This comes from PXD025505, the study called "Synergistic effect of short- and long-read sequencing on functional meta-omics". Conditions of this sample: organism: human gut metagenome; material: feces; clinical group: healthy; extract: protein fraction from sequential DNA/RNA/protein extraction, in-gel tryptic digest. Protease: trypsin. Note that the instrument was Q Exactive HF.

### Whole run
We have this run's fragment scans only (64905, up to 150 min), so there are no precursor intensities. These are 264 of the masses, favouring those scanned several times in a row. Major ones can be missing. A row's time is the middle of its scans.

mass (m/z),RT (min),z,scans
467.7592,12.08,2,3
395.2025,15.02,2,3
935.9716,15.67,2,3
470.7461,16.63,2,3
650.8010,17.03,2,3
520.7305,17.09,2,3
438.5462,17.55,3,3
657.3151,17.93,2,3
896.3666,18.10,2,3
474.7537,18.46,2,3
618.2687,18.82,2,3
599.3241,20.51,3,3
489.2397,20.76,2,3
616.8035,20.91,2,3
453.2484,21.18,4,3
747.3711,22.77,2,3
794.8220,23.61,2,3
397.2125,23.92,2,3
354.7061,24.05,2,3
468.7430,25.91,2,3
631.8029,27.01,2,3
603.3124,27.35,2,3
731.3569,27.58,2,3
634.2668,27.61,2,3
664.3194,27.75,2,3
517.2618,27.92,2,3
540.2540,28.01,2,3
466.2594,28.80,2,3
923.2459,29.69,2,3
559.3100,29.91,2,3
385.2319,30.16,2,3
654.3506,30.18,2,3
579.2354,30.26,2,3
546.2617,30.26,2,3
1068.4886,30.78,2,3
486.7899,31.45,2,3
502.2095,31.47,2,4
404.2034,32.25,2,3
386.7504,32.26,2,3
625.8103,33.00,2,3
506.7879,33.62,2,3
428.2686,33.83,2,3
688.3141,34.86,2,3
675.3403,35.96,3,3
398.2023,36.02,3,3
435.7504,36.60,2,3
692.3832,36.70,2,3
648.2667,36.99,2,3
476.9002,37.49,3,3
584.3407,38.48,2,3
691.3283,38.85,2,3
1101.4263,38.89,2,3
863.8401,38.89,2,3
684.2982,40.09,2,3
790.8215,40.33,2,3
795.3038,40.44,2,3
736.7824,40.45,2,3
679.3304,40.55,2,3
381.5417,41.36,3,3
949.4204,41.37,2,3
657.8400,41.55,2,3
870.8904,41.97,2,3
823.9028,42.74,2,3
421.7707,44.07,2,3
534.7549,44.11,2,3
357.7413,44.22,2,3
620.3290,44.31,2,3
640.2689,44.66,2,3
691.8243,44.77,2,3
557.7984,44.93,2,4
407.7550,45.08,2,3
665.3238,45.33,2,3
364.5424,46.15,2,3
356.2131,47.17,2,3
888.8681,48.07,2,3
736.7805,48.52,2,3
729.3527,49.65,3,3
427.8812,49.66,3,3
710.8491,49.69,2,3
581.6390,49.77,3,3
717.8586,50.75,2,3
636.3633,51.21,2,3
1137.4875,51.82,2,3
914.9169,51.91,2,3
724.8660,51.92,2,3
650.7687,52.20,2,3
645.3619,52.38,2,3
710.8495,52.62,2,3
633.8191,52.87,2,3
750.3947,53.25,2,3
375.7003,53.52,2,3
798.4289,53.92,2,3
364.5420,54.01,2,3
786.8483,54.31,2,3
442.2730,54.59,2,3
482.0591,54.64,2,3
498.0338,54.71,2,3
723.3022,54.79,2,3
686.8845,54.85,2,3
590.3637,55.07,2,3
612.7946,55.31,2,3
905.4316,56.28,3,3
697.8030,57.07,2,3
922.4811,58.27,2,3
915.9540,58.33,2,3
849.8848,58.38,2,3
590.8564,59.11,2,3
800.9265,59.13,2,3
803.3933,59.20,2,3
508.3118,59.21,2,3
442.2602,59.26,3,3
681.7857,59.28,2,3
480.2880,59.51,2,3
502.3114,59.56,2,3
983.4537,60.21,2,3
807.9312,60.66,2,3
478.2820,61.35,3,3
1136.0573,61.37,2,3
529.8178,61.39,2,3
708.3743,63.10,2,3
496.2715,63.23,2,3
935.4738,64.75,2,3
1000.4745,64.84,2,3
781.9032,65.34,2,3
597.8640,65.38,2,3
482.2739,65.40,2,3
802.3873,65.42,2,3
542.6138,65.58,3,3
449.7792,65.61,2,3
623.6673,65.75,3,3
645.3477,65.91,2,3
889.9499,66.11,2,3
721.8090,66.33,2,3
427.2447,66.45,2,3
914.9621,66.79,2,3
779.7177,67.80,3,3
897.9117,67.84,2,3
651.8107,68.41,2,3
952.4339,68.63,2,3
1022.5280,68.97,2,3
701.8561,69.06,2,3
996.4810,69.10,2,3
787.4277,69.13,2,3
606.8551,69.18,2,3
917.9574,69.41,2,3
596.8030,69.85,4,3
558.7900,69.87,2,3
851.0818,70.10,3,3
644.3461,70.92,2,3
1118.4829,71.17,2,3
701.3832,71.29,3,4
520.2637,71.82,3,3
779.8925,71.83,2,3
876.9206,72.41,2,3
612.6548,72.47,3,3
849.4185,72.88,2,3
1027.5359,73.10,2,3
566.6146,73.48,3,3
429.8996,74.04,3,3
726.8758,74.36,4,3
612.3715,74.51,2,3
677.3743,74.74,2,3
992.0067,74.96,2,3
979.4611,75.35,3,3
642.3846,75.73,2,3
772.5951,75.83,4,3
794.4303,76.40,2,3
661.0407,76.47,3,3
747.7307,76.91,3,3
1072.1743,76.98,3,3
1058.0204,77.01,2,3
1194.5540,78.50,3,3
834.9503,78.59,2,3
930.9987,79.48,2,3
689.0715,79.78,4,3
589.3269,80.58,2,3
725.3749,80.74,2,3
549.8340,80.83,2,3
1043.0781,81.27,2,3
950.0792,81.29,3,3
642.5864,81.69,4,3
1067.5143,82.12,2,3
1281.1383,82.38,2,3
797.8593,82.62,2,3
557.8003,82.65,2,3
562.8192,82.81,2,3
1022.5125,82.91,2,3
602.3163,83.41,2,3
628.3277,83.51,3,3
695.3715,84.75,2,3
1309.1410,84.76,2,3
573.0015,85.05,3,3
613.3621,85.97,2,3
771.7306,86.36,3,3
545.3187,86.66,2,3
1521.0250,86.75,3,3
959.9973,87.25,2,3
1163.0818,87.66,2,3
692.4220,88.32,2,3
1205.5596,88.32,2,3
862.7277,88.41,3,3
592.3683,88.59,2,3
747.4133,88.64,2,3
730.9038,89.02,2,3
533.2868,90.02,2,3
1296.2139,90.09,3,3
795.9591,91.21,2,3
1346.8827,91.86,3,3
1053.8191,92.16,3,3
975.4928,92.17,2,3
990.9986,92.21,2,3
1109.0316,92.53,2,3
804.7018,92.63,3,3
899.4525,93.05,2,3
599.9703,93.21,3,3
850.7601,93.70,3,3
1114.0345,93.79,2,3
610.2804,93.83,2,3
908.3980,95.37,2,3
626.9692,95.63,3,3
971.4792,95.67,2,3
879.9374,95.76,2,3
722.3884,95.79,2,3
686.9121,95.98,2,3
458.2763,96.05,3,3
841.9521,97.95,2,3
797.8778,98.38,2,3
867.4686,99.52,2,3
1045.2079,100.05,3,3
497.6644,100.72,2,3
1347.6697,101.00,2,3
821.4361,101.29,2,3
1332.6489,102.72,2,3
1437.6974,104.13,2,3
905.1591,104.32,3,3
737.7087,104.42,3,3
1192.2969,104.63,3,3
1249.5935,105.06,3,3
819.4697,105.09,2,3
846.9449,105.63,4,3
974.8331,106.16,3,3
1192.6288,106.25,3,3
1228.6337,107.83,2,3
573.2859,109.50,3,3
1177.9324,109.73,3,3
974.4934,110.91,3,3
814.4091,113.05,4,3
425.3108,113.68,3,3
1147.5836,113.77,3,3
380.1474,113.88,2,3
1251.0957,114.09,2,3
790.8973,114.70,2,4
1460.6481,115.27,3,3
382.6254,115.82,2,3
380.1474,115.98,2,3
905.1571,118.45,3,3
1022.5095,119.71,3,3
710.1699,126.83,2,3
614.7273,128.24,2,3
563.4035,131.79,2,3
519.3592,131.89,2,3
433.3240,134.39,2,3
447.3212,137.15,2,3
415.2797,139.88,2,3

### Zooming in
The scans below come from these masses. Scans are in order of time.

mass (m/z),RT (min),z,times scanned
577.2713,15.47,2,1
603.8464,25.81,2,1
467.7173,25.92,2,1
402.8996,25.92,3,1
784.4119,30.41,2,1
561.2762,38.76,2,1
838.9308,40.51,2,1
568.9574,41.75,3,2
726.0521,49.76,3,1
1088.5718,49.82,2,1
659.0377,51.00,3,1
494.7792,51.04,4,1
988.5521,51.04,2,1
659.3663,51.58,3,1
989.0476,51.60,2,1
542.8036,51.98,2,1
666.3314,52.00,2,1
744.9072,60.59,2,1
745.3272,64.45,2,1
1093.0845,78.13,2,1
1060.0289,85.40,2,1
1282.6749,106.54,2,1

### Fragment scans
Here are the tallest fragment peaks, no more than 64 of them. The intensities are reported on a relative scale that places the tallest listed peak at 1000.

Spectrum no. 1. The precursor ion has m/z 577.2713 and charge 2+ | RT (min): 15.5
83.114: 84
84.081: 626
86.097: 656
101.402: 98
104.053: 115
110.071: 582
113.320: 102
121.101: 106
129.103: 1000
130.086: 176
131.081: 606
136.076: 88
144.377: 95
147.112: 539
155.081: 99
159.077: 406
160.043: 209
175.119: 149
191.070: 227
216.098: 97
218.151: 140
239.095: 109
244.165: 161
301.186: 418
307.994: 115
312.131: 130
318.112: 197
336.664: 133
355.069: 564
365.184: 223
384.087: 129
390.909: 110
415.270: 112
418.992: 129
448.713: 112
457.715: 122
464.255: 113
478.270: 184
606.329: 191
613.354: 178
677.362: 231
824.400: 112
Proposed peptide: SAGNM[Oxidation]AQLM[Oxidation]AK - 99%
Peak annotations: y1-H2O 129.103, immonium L/I 86.097, immonium K-NH3 84.081, a2 131.081, y1 147.112, y3-CH4SO 301.186, b2 159.077, y6 677.362, y3 365.184, y5 606.329, y4 478.270, y1-NH3 130.086, y2 218.151, b4-H2O 312.131, immonium M 104.053, y7 824.400, b3 216.098

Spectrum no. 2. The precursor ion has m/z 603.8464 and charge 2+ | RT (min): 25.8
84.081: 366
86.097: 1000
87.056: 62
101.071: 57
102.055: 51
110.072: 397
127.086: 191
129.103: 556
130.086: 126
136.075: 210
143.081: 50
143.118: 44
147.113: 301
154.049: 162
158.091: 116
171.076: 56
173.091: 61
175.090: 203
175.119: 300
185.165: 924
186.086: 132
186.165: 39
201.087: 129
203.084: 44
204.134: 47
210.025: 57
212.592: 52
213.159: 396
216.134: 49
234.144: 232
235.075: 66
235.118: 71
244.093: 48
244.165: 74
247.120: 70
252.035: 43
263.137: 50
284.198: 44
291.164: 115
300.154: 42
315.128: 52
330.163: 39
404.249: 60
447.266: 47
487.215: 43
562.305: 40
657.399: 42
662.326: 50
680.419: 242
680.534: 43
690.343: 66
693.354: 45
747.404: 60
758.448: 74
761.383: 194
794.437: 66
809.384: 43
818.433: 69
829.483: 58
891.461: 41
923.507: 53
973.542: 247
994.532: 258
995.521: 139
Proposed peptide: LVAENPHLVSK - 99%
Peak annotations: immonium L/I 86.097, a2 185.165, y1-H2O 129.103, immonium H 110.072, b2 213.159, immonium K-NH3 84.081, y1 147.113, y9 994.532, b9 973.542, y6 680.419, y2 234.144, b7 761.383, int AE 201.087, y1-NH3 130.086, int PH 235.118, y7 794.437, immonium N 87.056, int AE-CO 173.091, y8 923.507, int AEN 315.128, immonium E 102.055, y2-H2O 216.134, int EN 244.093, b3 284.198, int VAE 300.154

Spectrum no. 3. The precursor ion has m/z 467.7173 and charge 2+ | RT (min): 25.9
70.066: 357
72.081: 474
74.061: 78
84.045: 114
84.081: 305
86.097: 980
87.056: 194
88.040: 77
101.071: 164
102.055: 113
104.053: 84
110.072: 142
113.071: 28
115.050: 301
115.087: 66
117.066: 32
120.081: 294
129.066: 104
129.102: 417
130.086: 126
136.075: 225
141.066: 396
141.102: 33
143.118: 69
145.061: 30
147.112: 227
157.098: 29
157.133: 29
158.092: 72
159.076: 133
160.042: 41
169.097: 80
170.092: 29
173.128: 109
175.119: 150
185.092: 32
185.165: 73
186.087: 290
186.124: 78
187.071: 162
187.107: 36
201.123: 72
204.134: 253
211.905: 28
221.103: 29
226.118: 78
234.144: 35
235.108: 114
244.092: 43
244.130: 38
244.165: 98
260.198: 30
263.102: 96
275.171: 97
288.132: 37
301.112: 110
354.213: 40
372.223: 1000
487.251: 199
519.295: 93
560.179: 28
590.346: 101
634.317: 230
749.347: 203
Proposed peptide: QGDFDPGAK - 95%
Peak annotations: y4 372.223, y1-H2O 129.102, immonium P 70.066, immonium K-NH3 84.081, immonium F 120.081, b2 186.087, y6 634.317, y1 147.112, y7 749.347, y5 487.251, a1 101.071, y1-NH3 130.086, immonium Q-NH3 84.045, b3 301.112, y3 275.171, int PGA 226.118, immonium D 88.040, a2 158.092, y2-NH3 201.123, y4-H2O 354.213, y5²⁺ 244.130

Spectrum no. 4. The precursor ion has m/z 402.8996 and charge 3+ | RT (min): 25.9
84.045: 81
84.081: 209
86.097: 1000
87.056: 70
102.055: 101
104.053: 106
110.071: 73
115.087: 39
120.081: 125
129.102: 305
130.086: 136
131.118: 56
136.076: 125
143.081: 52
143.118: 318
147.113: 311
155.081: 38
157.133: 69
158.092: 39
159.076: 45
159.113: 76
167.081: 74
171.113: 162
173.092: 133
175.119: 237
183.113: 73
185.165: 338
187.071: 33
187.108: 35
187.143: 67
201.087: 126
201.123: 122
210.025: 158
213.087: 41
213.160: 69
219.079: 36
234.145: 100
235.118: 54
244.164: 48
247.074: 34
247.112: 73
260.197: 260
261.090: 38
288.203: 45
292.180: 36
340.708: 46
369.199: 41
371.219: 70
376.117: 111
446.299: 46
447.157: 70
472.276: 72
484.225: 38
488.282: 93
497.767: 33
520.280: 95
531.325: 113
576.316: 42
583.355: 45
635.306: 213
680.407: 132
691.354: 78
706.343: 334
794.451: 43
Same neutral mass as scan 2, at another charge and at about the same time. The peaks in common include scan 2's b2, y1, y2, y6 and y7.
Proposed peptide: LVAENPHLVSK - 99%
Peak annotations: immonium L/I 86.097, a2 185.165, y1 147.113, y1-H2O 129.102, immonium K-NH3 84.081, y1-NH3 130.086, y6 680.407, immonium E 102.055, y2 234.145, immonium E-H2O 84.045, immonium H 110.071, immonium N 87.056, b2 213.160, y6²⁺ 340.708, y4 446.299, y5 583.355, y7 794.451, y5²⁺ 292.180, y9²⁺ 497.767

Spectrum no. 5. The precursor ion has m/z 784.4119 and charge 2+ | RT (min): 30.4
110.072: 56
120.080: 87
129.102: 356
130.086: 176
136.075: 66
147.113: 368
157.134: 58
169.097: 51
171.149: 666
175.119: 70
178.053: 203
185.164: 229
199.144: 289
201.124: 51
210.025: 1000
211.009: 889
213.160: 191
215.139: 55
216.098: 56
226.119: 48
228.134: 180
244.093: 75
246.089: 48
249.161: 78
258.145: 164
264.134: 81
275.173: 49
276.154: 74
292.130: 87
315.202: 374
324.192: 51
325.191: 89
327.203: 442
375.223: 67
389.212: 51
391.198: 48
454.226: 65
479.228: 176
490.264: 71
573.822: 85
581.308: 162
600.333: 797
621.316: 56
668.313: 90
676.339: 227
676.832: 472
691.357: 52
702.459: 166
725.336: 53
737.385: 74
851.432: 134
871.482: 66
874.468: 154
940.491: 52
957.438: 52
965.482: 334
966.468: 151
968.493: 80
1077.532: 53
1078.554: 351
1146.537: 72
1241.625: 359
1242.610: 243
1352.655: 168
Proposed peptide: VVQYLNNHPQVEK - 99%
Peak annotations: y5 600.333, a2 171.149, y11-NH3²⁺ 676.832, b3 327.203, y1 147.113, y10 1241.625, y1-H2O 129.102, y9 1078.554, y8 965.482, b2 199.144, y11-H2O²⁺ 676.339, int VQ 228.134, y1-NH3 130.086, y11-NH3 1352.655, y2-H2O 258.145, y7 851.432, int QY 292.130, int QY-CO 264.134, b8 968.493, y6 737.385, y2 276.154, b4 490.264, y3 375.223, immonium Y 136.075, int PQVE 454.226, immonium H 110.072, y10²⁺ 621.316, int PQ 226.119, int VQY 391.198

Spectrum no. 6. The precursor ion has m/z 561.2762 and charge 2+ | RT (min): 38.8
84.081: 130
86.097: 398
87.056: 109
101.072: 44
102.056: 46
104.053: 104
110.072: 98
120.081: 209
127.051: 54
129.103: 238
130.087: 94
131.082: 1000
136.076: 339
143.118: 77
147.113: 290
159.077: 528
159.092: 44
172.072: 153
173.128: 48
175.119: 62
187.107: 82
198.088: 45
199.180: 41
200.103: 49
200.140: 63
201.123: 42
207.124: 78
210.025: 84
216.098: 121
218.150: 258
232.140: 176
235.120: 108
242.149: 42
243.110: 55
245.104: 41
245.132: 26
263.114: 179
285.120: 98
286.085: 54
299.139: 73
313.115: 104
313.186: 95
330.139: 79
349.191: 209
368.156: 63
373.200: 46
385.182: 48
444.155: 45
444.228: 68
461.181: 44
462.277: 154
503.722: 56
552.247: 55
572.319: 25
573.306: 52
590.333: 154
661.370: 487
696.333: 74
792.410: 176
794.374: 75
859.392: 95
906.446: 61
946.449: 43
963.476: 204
Compared with scan 1, the neutral mass is about 31.99 Da lighter. Recurring here: that scan's b2, b3, y1 and y2. Shifted by that mass: scan 1's y7 to 792.410.
Proposed peptide: SAGNMAQLMAK - 99%
Peak annotations: a2 131.082, b2 159.077, y6 661.370, immonium L/I 86.097, y1 147.113, y2 218.150, y1-H2O 129.103, y3 349.191, y9 963.476, y7 792.410, y5 590.333, y4 462.277, int GN 172.072, immonium K-NH3 84.081, b3 216.098, immonium N 87.056, b4-NH3 313.115, immonium M 104.053, int AQL 313.186, y1-NH3 130.087, b4 330.139, int MAQL 444.228, y2-H2O 200.140, y8 906.446, int AGN 243.110, y5-NH3 573.306, int AQ 200.103, b3-H2O 198.088, b5-NH3 444.155, immonium Q 101.072, b5 461.181, y9-NH3 946.449, y2-NH3 201.123, int QL 242.149, int LM 245.132

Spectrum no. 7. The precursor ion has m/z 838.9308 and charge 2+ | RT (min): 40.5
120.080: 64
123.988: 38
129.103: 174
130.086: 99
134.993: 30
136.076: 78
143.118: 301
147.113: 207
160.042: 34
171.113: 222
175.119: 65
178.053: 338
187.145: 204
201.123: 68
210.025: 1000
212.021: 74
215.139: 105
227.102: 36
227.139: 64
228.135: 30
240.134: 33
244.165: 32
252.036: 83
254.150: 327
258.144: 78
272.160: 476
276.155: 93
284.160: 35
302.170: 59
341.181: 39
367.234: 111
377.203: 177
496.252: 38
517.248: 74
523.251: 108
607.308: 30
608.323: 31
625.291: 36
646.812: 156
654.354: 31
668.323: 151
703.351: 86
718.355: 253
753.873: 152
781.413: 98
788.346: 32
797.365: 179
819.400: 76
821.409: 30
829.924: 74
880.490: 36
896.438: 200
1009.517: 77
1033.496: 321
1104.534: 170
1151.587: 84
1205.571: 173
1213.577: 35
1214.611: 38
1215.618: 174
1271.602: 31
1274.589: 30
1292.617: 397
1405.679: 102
Proposed peptide: GITISTAHVEYQTEK - 99%
Peak annotations: b3 272.160, y11 1292.617, b3-H2O 254.150, y8 1033.496, a2 143.118, b2 171.113, y1 147.113, int IT-CO 187.145, y7 896.438, y6 797.365, y3 377.203, y1-H2O 129.103, y10 1205.571, y9 1104.534, y11²⁺ 646.812, y13²⁺ 753.873, y5 668.323, b4-H2O 367.234, int IT 215.139, y12 1405.679, y1-NH3 130.086, b8 781.413, y2 276.155, y12²⁺ 703.351, y2-H2O 258.144, immonium Y 136.076, b10 1009.517, prec-H2O²⁺ 829.924, y8²⁺ 517.248, int IS 201.123, int TIS 302.170, b9 880.490, int TIS-H2O 284.160, a3 244.165, y11-H2O 1274.589

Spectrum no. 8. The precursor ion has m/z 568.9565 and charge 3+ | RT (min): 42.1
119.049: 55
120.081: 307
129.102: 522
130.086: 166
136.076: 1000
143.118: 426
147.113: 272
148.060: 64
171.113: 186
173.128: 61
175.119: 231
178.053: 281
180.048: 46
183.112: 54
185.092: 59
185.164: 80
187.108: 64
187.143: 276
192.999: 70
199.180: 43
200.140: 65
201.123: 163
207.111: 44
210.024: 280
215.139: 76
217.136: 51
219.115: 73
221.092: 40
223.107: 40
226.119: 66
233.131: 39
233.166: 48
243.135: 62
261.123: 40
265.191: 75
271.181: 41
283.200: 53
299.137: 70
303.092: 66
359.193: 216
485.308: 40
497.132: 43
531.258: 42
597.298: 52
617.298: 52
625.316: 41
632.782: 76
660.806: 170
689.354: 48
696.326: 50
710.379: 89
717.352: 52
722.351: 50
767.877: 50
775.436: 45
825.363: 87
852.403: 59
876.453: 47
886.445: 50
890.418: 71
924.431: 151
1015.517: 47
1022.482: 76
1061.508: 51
Compared with scan 7, this peptide measures about 28.00 Da heavier. The peaks in common include scan 7's b2 and y1. Moved by the same mass, divided by the ion's charge: that scan's y5 to 696.326, y6 to 825.363, y7 to 924.431, y8 to 1061.508, y8²⁺ to 531.258.
Proposed peptide: GITISTAHVEYQT[Formyl]EK - 80%; or other - 20%
Peak annotations: immonium Y 136.076, y1-H2O 129.102, a2 143.118, y1 147.113, b2 171.113, y11²⁺ 660.806, y1-NH3 130.086, y7 924.431, y6 825.363, y10²⁺ 617.298, y12²⁺ 717.352, y8 1061.508, y5 696.326, y13²⁺ 767.877, y8²⁺ 531.258

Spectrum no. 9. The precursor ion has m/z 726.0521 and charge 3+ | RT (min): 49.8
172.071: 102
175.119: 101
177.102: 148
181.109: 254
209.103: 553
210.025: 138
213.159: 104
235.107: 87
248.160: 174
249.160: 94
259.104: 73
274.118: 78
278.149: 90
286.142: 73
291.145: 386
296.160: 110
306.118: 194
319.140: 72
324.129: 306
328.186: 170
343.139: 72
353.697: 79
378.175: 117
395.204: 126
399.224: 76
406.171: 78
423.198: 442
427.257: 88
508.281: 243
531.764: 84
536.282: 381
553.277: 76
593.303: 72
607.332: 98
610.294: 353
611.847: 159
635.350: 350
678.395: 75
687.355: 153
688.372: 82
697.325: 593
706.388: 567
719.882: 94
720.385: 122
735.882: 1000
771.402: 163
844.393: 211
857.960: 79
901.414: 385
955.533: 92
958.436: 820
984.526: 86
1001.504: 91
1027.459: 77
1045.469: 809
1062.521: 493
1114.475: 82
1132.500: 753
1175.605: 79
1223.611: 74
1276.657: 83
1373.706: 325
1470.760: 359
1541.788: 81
Proposed peptide: HADVIVAPPTLPGRDEPYTK - 99%
Peak annotations: y13²⁺ 735.882, b7 706.388, b2 209.103, y9 1062.521, b4 423.198, b5 536.282, y13 1470.760, b6 635.350, y12 1373.706, b3 324.129, a2 181.109, y4 508.281, b3-H2O 306.118, y2 248.160, int DVI 328.186, y14²⁺ 771.402, y12²⁺ 687.355, a4 395.204, int PPT 296.160, int VI 213.159, int PPT-H2O 278.149, int DVIV 427.257, y18²⁺ 984.526, y9²⁺ 531.764, y11 1276.657, b7-H2O 688.372, y14 1541.788, b7²⁺ 353.697, y10 1175.605, int ADVI 399.224, a7 678.395

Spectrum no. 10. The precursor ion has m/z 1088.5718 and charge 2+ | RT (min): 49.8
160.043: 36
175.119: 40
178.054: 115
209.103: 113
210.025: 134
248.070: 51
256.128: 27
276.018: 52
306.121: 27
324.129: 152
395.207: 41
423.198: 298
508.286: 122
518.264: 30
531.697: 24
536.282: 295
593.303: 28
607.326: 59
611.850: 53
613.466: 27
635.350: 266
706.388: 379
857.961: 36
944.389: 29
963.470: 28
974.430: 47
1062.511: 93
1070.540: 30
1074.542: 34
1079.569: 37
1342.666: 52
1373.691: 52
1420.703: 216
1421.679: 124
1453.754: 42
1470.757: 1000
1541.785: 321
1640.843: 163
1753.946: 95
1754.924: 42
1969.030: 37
The same neutral mass as scan 9, in a different charge state and at about the same time. Shared peaks include that scan's b4, b5, b6, b7, y9, y12, y13 and y14.
Proposed peptide: HADVIVAPPTLPGRDEPYTK - 90%
Peak annotations: y13 1470.757, b7 706.388, y14 1541.785, b4 423.198, b5 536.282, b6 635.350, b3 324.129, a5 508.286, b2 209.103, y16 1753.946, y9 1062.511, y12 1373.691, prec-H2O²⁺ 1079.569, b3-H2O 306.121

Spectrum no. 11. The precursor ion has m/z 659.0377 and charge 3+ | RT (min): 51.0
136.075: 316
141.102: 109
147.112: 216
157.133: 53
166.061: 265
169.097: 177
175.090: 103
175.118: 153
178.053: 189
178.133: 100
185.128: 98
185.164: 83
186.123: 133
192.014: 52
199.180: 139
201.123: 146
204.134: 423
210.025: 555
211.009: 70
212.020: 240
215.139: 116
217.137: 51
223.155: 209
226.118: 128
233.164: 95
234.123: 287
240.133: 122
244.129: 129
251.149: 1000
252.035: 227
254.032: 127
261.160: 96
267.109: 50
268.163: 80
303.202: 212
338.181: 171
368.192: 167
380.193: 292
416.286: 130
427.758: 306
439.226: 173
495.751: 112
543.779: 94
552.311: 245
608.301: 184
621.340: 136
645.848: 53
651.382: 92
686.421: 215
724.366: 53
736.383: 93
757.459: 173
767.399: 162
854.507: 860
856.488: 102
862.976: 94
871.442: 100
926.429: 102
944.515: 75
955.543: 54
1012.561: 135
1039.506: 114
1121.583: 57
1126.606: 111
Proposed peptide: LHEIDKLNGTPAAQALVGK - 99%
Peak annotations: b2 251.149, y9 854.507, y2 204.134, y9²⁺ 427.758, b3 380.193, int PAAQAL 552.311, y1 147.112, y7 686.421, y3 303.202, a2 223.155, b5 608.301, int PA 169.097, y8 757.459, int PAAQA 439.226, int PAAQ 368.192, y18³⁺ 621.340, y2-H2O 186.123, y4 416.286, int DK 244.129, int PAA 240.133, y12 1126.606, int PA-CO 141.102, int AL 185.128, y17²⁺ 862.976, b14-NH3²⁺ 736.383, b10 1121.583, y10 955.543, int AL-CO 157.133, int HE 267.109

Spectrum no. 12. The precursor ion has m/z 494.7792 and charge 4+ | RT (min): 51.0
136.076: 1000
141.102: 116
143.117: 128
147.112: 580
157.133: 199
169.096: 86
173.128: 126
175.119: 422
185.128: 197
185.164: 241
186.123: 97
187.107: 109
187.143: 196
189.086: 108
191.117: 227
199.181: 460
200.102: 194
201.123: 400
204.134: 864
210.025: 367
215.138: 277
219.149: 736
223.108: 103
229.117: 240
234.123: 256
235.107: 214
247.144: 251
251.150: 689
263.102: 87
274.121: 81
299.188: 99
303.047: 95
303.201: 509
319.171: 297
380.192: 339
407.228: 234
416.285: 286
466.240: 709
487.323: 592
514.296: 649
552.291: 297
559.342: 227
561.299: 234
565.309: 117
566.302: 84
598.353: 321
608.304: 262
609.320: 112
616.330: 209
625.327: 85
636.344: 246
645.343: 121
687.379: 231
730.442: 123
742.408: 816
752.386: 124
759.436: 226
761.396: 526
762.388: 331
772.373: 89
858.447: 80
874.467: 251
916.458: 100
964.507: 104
Proposed peptide: LHEIDKLNGTPAAQALVGK via the M+1 peak - 80%; or LHEIDKLNGTPAAQ[Deamidated]ALVGK - 10%; or LHEIDKLN[Deamidated]GTPAAQALVGK - 5%
Deamidation and a 13C precursor both add about 1 Da.
Peak annotations under the best match: y2 204.134, b2 251.150, y5 487.323, y1 147.112, y3 303.201, b3 380.192, y6-NH3 598.353, b10-H2O²⁺ 552.291, y4 416.285, b5 608.304, b4²⁺ 247.144, b12-H2O²⁺ 636.344, b10²⁺ 561.299, b12²⁺ 645.343, y2-NH3 187.107, y2-H2O 186.123

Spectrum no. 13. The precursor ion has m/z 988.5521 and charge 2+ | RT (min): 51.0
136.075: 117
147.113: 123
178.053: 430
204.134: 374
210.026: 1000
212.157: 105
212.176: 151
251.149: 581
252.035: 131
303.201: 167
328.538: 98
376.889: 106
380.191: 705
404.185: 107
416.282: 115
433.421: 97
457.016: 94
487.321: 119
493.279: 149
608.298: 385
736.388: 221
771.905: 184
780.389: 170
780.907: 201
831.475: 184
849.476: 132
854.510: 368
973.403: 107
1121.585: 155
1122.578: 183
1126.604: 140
Proposed peptide: LHEIDKLNGTPAAQALVGK via the M+1 peak - 98%
Peak annotations: b3 380.191, b2 251.149, b5 608.298, y2 204.134, y9 854.510, b6 736.388, b15-NH3²⁺ 771.905, b7-H2O 831.475, y3 303.201, b10 1121.585, b4 493.279, y12 1126.604, b7 849.476, y1 147.113, y5 487.321, y4 416.282

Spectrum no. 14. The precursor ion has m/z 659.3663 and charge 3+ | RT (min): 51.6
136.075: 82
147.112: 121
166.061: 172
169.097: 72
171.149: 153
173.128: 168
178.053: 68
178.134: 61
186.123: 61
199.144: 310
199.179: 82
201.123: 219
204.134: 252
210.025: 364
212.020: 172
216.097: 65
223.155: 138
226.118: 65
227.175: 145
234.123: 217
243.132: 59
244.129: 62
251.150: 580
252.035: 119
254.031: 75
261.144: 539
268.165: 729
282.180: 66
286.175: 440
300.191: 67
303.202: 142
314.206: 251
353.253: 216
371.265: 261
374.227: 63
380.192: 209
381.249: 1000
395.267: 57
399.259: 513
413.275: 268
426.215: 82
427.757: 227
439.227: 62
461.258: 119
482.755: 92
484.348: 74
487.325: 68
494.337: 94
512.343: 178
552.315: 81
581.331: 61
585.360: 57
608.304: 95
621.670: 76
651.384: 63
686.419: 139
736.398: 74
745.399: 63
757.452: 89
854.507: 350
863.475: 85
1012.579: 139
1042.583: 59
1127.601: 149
Relative to scan 11, this peptide measures about 0.99 Da heavier. Recurring here: that scan's b5, y1, y2, y3, y7, y8, y9 and y9²⁺. Shifted by that mass, divided by the ion's charge: scan 11's y12 to 1127.601, y17²⁺ to 863.475, y18³⁺ to 621.670.
Proposed peptide: LHEIDKLN[Deamidated]GTPAAQALVGK - 99%
Peak annotations: b2 251.150, y4-NH3 399.259, y3-NH3 286.175, y9 854.507, y2 204.134, y9²⁺ 427.757, b3 380.192, y12 1127.601, y3 303.202, y11 1012.579, y7 686.419, a2 223.155, y1 147.112, b5 608.304, b8²⁺ 482.755, y8 757.452, y17²⁺ 863.475, int PAAQAL 552.315, y18³⁺ 621.670, b6 736.398, y5 487.325, int PAAQA 439.227, y2-H2O 186.123

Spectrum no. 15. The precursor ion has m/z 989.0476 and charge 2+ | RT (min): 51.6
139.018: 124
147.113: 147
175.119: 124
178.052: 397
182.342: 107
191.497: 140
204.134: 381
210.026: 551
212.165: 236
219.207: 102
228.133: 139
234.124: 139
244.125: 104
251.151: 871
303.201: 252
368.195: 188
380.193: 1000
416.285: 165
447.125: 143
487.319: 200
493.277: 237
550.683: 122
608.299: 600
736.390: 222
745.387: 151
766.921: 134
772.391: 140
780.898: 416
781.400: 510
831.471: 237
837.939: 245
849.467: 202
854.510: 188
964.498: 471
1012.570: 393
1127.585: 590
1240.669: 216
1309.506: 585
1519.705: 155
Proposed peptide: LHEIDKLN[Deamidated]GTPAAQALVGK via the M+1 peak - 90%
Peak annotations: b3 380.193, b2 251.151, b5 608.299, y12 1127.585, b15²⁺ 13C 781.400, b8 964.498, b15²⁺ 780.898, y11 1012.570, y2 204.134, y3 303.201, b4 493.277, b7-H2O 831.471, b6 736.390, y13 1240.669, b7 849.467, y5 487.319, y9 854.510, y4 416.285, b14²⁺ 745.387, y1 147.113, b15-NH3²⁺ 772.391, int DK 244.125

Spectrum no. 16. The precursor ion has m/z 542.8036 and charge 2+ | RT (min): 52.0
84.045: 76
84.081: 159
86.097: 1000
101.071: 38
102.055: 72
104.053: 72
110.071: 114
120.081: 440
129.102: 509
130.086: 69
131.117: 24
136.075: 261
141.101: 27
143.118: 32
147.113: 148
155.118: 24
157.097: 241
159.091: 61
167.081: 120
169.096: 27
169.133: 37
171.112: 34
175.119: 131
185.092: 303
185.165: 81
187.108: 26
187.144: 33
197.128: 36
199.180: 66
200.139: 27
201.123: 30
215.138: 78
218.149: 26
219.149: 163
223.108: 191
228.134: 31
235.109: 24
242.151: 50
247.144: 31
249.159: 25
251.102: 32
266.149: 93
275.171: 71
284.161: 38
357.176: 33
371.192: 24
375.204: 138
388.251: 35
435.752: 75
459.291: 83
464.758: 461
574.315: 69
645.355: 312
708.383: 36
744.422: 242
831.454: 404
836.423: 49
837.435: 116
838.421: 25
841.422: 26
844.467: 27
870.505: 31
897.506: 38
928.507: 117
Proposed peptide: GVPSVADALGAK - 99%
Peak annotations: immonium L/I 86.097, a2 129.102, y10²⁺ 464.758, y9 831.454, y7 645.355, int PS 185.092, y8 744.422, b2 157.097, immonium K-NH3 84.081, y1 147.113, int PS-H2O 167.081, y10 928.507, int VPS-H2O 266.149, y5 459.291, y3 275.171, y1-NH3 130.086, y6 574.315, int ALG 242.151, int VPS 284.161, int VP-CO 169.133, int VP 197.128, y4 388.251, int VA 171.112, int VADA 357.176, int VA-CO 143.118, y2-NH3 201.123, y2-H2O 200.139, int SV-H2O 169.096, int SV 187.108, y2 218.149, int ADAL 371.192

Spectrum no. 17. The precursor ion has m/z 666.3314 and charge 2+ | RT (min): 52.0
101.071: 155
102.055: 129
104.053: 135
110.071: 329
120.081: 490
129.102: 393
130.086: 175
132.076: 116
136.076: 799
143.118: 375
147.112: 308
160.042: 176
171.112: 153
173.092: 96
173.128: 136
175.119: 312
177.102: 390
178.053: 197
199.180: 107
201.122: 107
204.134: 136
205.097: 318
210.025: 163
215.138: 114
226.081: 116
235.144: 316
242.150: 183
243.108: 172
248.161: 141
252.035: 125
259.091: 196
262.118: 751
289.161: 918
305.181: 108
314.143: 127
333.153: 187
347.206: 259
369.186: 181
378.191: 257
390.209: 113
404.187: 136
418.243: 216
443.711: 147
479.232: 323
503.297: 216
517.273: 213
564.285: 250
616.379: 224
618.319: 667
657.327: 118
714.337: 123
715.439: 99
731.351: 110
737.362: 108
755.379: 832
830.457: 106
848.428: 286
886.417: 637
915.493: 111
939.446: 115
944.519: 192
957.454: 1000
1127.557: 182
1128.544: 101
Proposed peptide: GFGIAMHTLDGGR - 99%
Peak annotations: y9 957.454, y3 289.161, y7 755.379, b3 262.118, y6 618.319, y8 886.417, immonium F 120.081, a2 177.102, int GI-CO 143.118, immonium H 110.071, y9²⁺ 479.232, b2 205.097, y1 175.119, y7²⁺ 378.191, y11²⁺ 564.285, y5 517.273, int GIA 242.150, y11 1127.557, y7-H2O²⁺ 369.186, int GI 171.112, y8²⁺ 443.711, y4 404.187, immonium M 104.053, b7 714.337, prec-H2O²⁺ 657.327, y9-H2O 939.446, int TL 215.138, y7-H2O 737.362
Looks chimeric with: EAGMNDVILTGGR (2+, m/z 666.84): y4 390.209, y6 616.379, y7 715.439, y9 944.519

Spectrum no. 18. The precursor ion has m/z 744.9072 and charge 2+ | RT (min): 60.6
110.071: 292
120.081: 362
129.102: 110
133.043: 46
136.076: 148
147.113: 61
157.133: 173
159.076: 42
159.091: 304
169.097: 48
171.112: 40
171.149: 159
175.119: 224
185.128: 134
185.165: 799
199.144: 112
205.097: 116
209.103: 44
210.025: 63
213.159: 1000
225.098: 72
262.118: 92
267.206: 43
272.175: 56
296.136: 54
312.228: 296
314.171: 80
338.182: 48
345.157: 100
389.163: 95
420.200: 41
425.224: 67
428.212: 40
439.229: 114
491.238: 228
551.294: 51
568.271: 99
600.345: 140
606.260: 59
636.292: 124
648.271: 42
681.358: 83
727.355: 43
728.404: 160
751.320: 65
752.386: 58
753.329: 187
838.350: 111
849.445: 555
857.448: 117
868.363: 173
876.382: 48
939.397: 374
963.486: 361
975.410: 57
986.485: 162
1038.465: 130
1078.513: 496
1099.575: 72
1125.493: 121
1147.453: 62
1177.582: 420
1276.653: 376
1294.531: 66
Proposed peptide: VIVVDNPALETYR - 99%
Peak annotations: b2 213.159, a2 185.165, y7 849.445, y9 1078.513, y10 1177.582, y11 1276.653, y8 963.486, b3 312.228, y1 175.119, int AL-CO 157.133, int VV-CO 171.149, immonium Y 136.076, int AL 185.128, y3 439.229, int VV 199.144, y4 568.271, y5 681.358, int VVD 314.171, y7²⁺ 425.224, y6 752.386, int PA 169.097, y2 338.182, int VVDN 428.212

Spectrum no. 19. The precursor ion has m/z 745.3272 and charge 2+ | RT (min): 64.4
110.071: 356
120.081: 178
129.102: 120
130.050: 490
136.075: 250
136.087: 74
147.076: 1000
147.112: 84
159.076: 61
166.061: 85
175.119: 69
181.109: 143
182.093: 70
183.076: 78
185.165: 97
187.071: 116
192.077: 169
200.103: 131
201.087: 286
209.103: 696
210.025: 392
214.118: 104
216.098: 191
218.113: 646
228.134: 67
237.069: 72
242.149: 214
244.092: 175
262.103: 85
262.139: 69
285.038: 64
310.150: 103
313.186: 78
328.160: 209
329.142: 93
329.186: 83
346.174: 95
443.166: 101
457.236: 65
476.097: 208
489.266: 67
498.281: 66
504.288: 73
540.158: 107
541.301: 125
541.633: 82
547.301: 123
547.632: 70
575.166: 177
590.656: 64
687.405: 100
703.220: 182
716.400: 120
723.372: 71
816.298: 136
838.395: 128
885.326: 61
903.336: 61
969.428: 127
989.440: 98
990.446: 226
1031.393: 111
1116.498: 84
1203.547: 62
Proposed peptide: GDAEFMDYANIDK via the M+1 peak - 90%
Peak annotations: immonium Y 136.075, a3 216.098, immonium F 120.081, b3 244.092, y7 838.395, y8 969.428, y1-H2O 129.102, y1 147.112, y9 1116.498, y6 723.372, y2 262.139, y4 489.266

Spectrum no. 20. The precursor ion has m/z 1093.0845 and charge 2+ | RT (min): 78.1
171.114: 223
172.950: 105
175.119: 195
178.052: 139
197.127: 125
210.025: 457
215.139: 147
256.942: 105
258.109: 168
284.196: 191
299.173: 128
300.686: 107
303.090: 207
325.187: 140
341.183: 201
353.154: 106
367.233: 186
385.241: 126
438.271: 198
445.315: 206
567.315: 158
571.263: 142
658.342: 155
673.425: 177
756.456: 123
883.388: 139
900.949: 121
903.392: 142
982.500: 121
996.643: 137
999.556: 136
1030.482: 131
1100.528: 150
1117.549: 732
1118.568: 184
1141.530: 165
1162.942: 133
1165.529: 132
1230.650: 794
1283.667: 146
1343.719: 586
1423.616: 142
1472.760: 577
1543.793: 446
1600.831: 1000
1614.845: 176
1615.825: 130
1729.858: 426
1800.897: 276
Proposed peptide: GILTAEGAEIINEENWGLKK - 99%
Peak annotations: y14 1600.831, y10 1230.650, y9 1117.549, y11 1343.719, y12 1472.760, y13 1543.793, y15 1729.858, y16 1800.897, b2 171.114, y4 445.315, b5-H2O 438.271, b3 284.196, b4-H2O 367.233, b6-H2O 567.315, y9-NH3 1100.528, int LT 215.139, b4 385.241, int LT-H2O 197.127, y16²⁺ 900.949

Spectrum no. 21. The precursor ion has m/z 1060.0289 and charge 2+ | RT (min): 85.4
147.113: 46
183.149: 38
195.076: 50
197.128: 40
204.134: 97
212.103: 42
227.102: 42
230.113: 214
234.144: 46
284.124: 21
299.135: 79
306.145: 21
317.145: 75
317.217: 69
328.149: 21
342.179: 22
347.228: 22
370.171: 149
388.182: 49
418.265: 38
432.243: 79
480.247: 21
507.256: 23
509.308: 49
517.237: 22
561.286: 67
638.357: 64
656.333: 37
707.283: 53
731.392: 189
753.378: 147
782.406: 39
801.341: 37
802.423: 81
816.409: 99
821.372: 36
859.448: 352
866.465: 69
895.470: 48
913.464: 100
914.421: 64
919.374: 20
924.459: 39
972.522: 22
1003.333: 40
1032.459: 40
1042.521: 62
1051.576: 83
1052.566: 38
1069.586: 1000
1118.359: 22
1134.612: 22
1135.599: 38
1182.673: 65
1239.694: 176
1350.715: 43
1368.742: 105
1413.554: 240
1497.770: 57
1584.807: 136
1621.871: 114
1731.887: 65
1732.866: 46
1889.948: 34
Proposed peptide: no reliable match

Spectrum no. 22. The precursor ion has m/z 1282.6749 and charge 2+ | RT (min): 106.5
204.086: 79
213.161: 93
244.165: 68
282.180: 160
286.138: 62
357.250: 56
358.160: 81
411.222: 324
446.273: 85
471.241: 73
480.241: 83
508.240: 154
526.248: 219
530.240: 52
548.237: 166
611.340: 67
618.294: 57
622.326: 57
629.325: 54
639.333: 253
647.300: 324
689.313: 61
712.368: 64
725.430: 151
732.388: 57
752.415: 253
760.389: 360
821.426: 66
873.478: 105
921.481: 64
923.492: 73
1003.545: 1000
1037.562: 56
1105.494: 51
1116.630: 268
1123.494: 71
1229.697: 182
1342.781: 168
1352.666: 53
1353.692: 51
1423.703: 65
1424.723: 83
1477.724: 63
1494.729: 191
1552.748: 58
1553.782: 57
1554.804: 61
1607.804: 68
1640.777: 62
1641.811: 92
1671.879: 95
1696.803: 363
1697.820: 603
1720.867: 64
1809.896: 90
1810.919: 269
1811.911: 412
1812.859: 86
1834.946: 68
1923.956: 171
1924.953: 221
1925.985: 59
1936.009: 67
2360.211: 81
Proposed peptide: IVMDGLTYDDVLLIPAYSEVLPK - 90%
Peak annotations: y9 1003.545, int PAYSEV 647.300, y10 1116.630, y11 1229.697, y12 1342.781, int PAYSE 548.237, int IPA 282.180, b2 213.161, b10 1123.494, y2 244.165, y17 1936.009, b7-H2O 712.368, int DGL 286.138, y3 357.250, b6 629.325, b10-H2O 1105.494

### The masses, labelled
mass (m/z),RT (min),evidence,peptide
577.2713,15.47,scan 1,SAGNM[Oxidation]AQLM[Oxidation]AK
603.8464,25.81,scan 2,LVAENPHLVSK
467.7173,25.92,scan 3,QGDFDPGAK
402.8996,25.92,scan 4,LVAENPHLVSK
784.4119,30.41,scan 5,VVQYLNNHPQVEK
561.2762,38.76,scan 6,SAGNMAQLMAK
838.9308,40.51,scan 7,GITISTAHVEYQTEK
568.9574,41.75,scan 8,GITISTAHVEYQT[Formyl]EK (uncertain)
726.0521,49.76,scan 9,HADVIVAPPTLPGRDEPYTK
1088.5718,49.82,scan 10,HADVIVAPPTLPGRDEPYTK
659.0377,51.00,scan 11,LHEIDKLNGTPAAQALVGK
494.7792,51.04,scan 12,LHEIDKLNGTPAAQALVGK via the M+1 peak (uncertain)
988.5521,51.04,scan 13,LHEIDKLNGTPAAQALVGK via the M+1 peak
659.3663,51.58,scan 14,LHEIDKLN[Deamidated]GTPAAQALVGK
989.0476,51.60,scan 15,LHEIDKLN[Deamidated]GTPAAQALVGK via the M+1 peak
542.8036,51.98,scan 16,GVPSVADALGAK
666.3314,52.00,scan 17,GFGIAMHTLDGGR
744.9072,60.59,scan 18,VIVVDNPALETYR
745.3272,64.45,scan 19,GDAEFMDYANIDK via the M+1 peak
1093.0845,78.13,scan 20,GILTAEGAEIINEENWGLKK
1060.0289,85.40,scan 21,unassigned
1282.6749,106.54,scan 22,IVMDGLTYDDVLLIPAYSEVLPK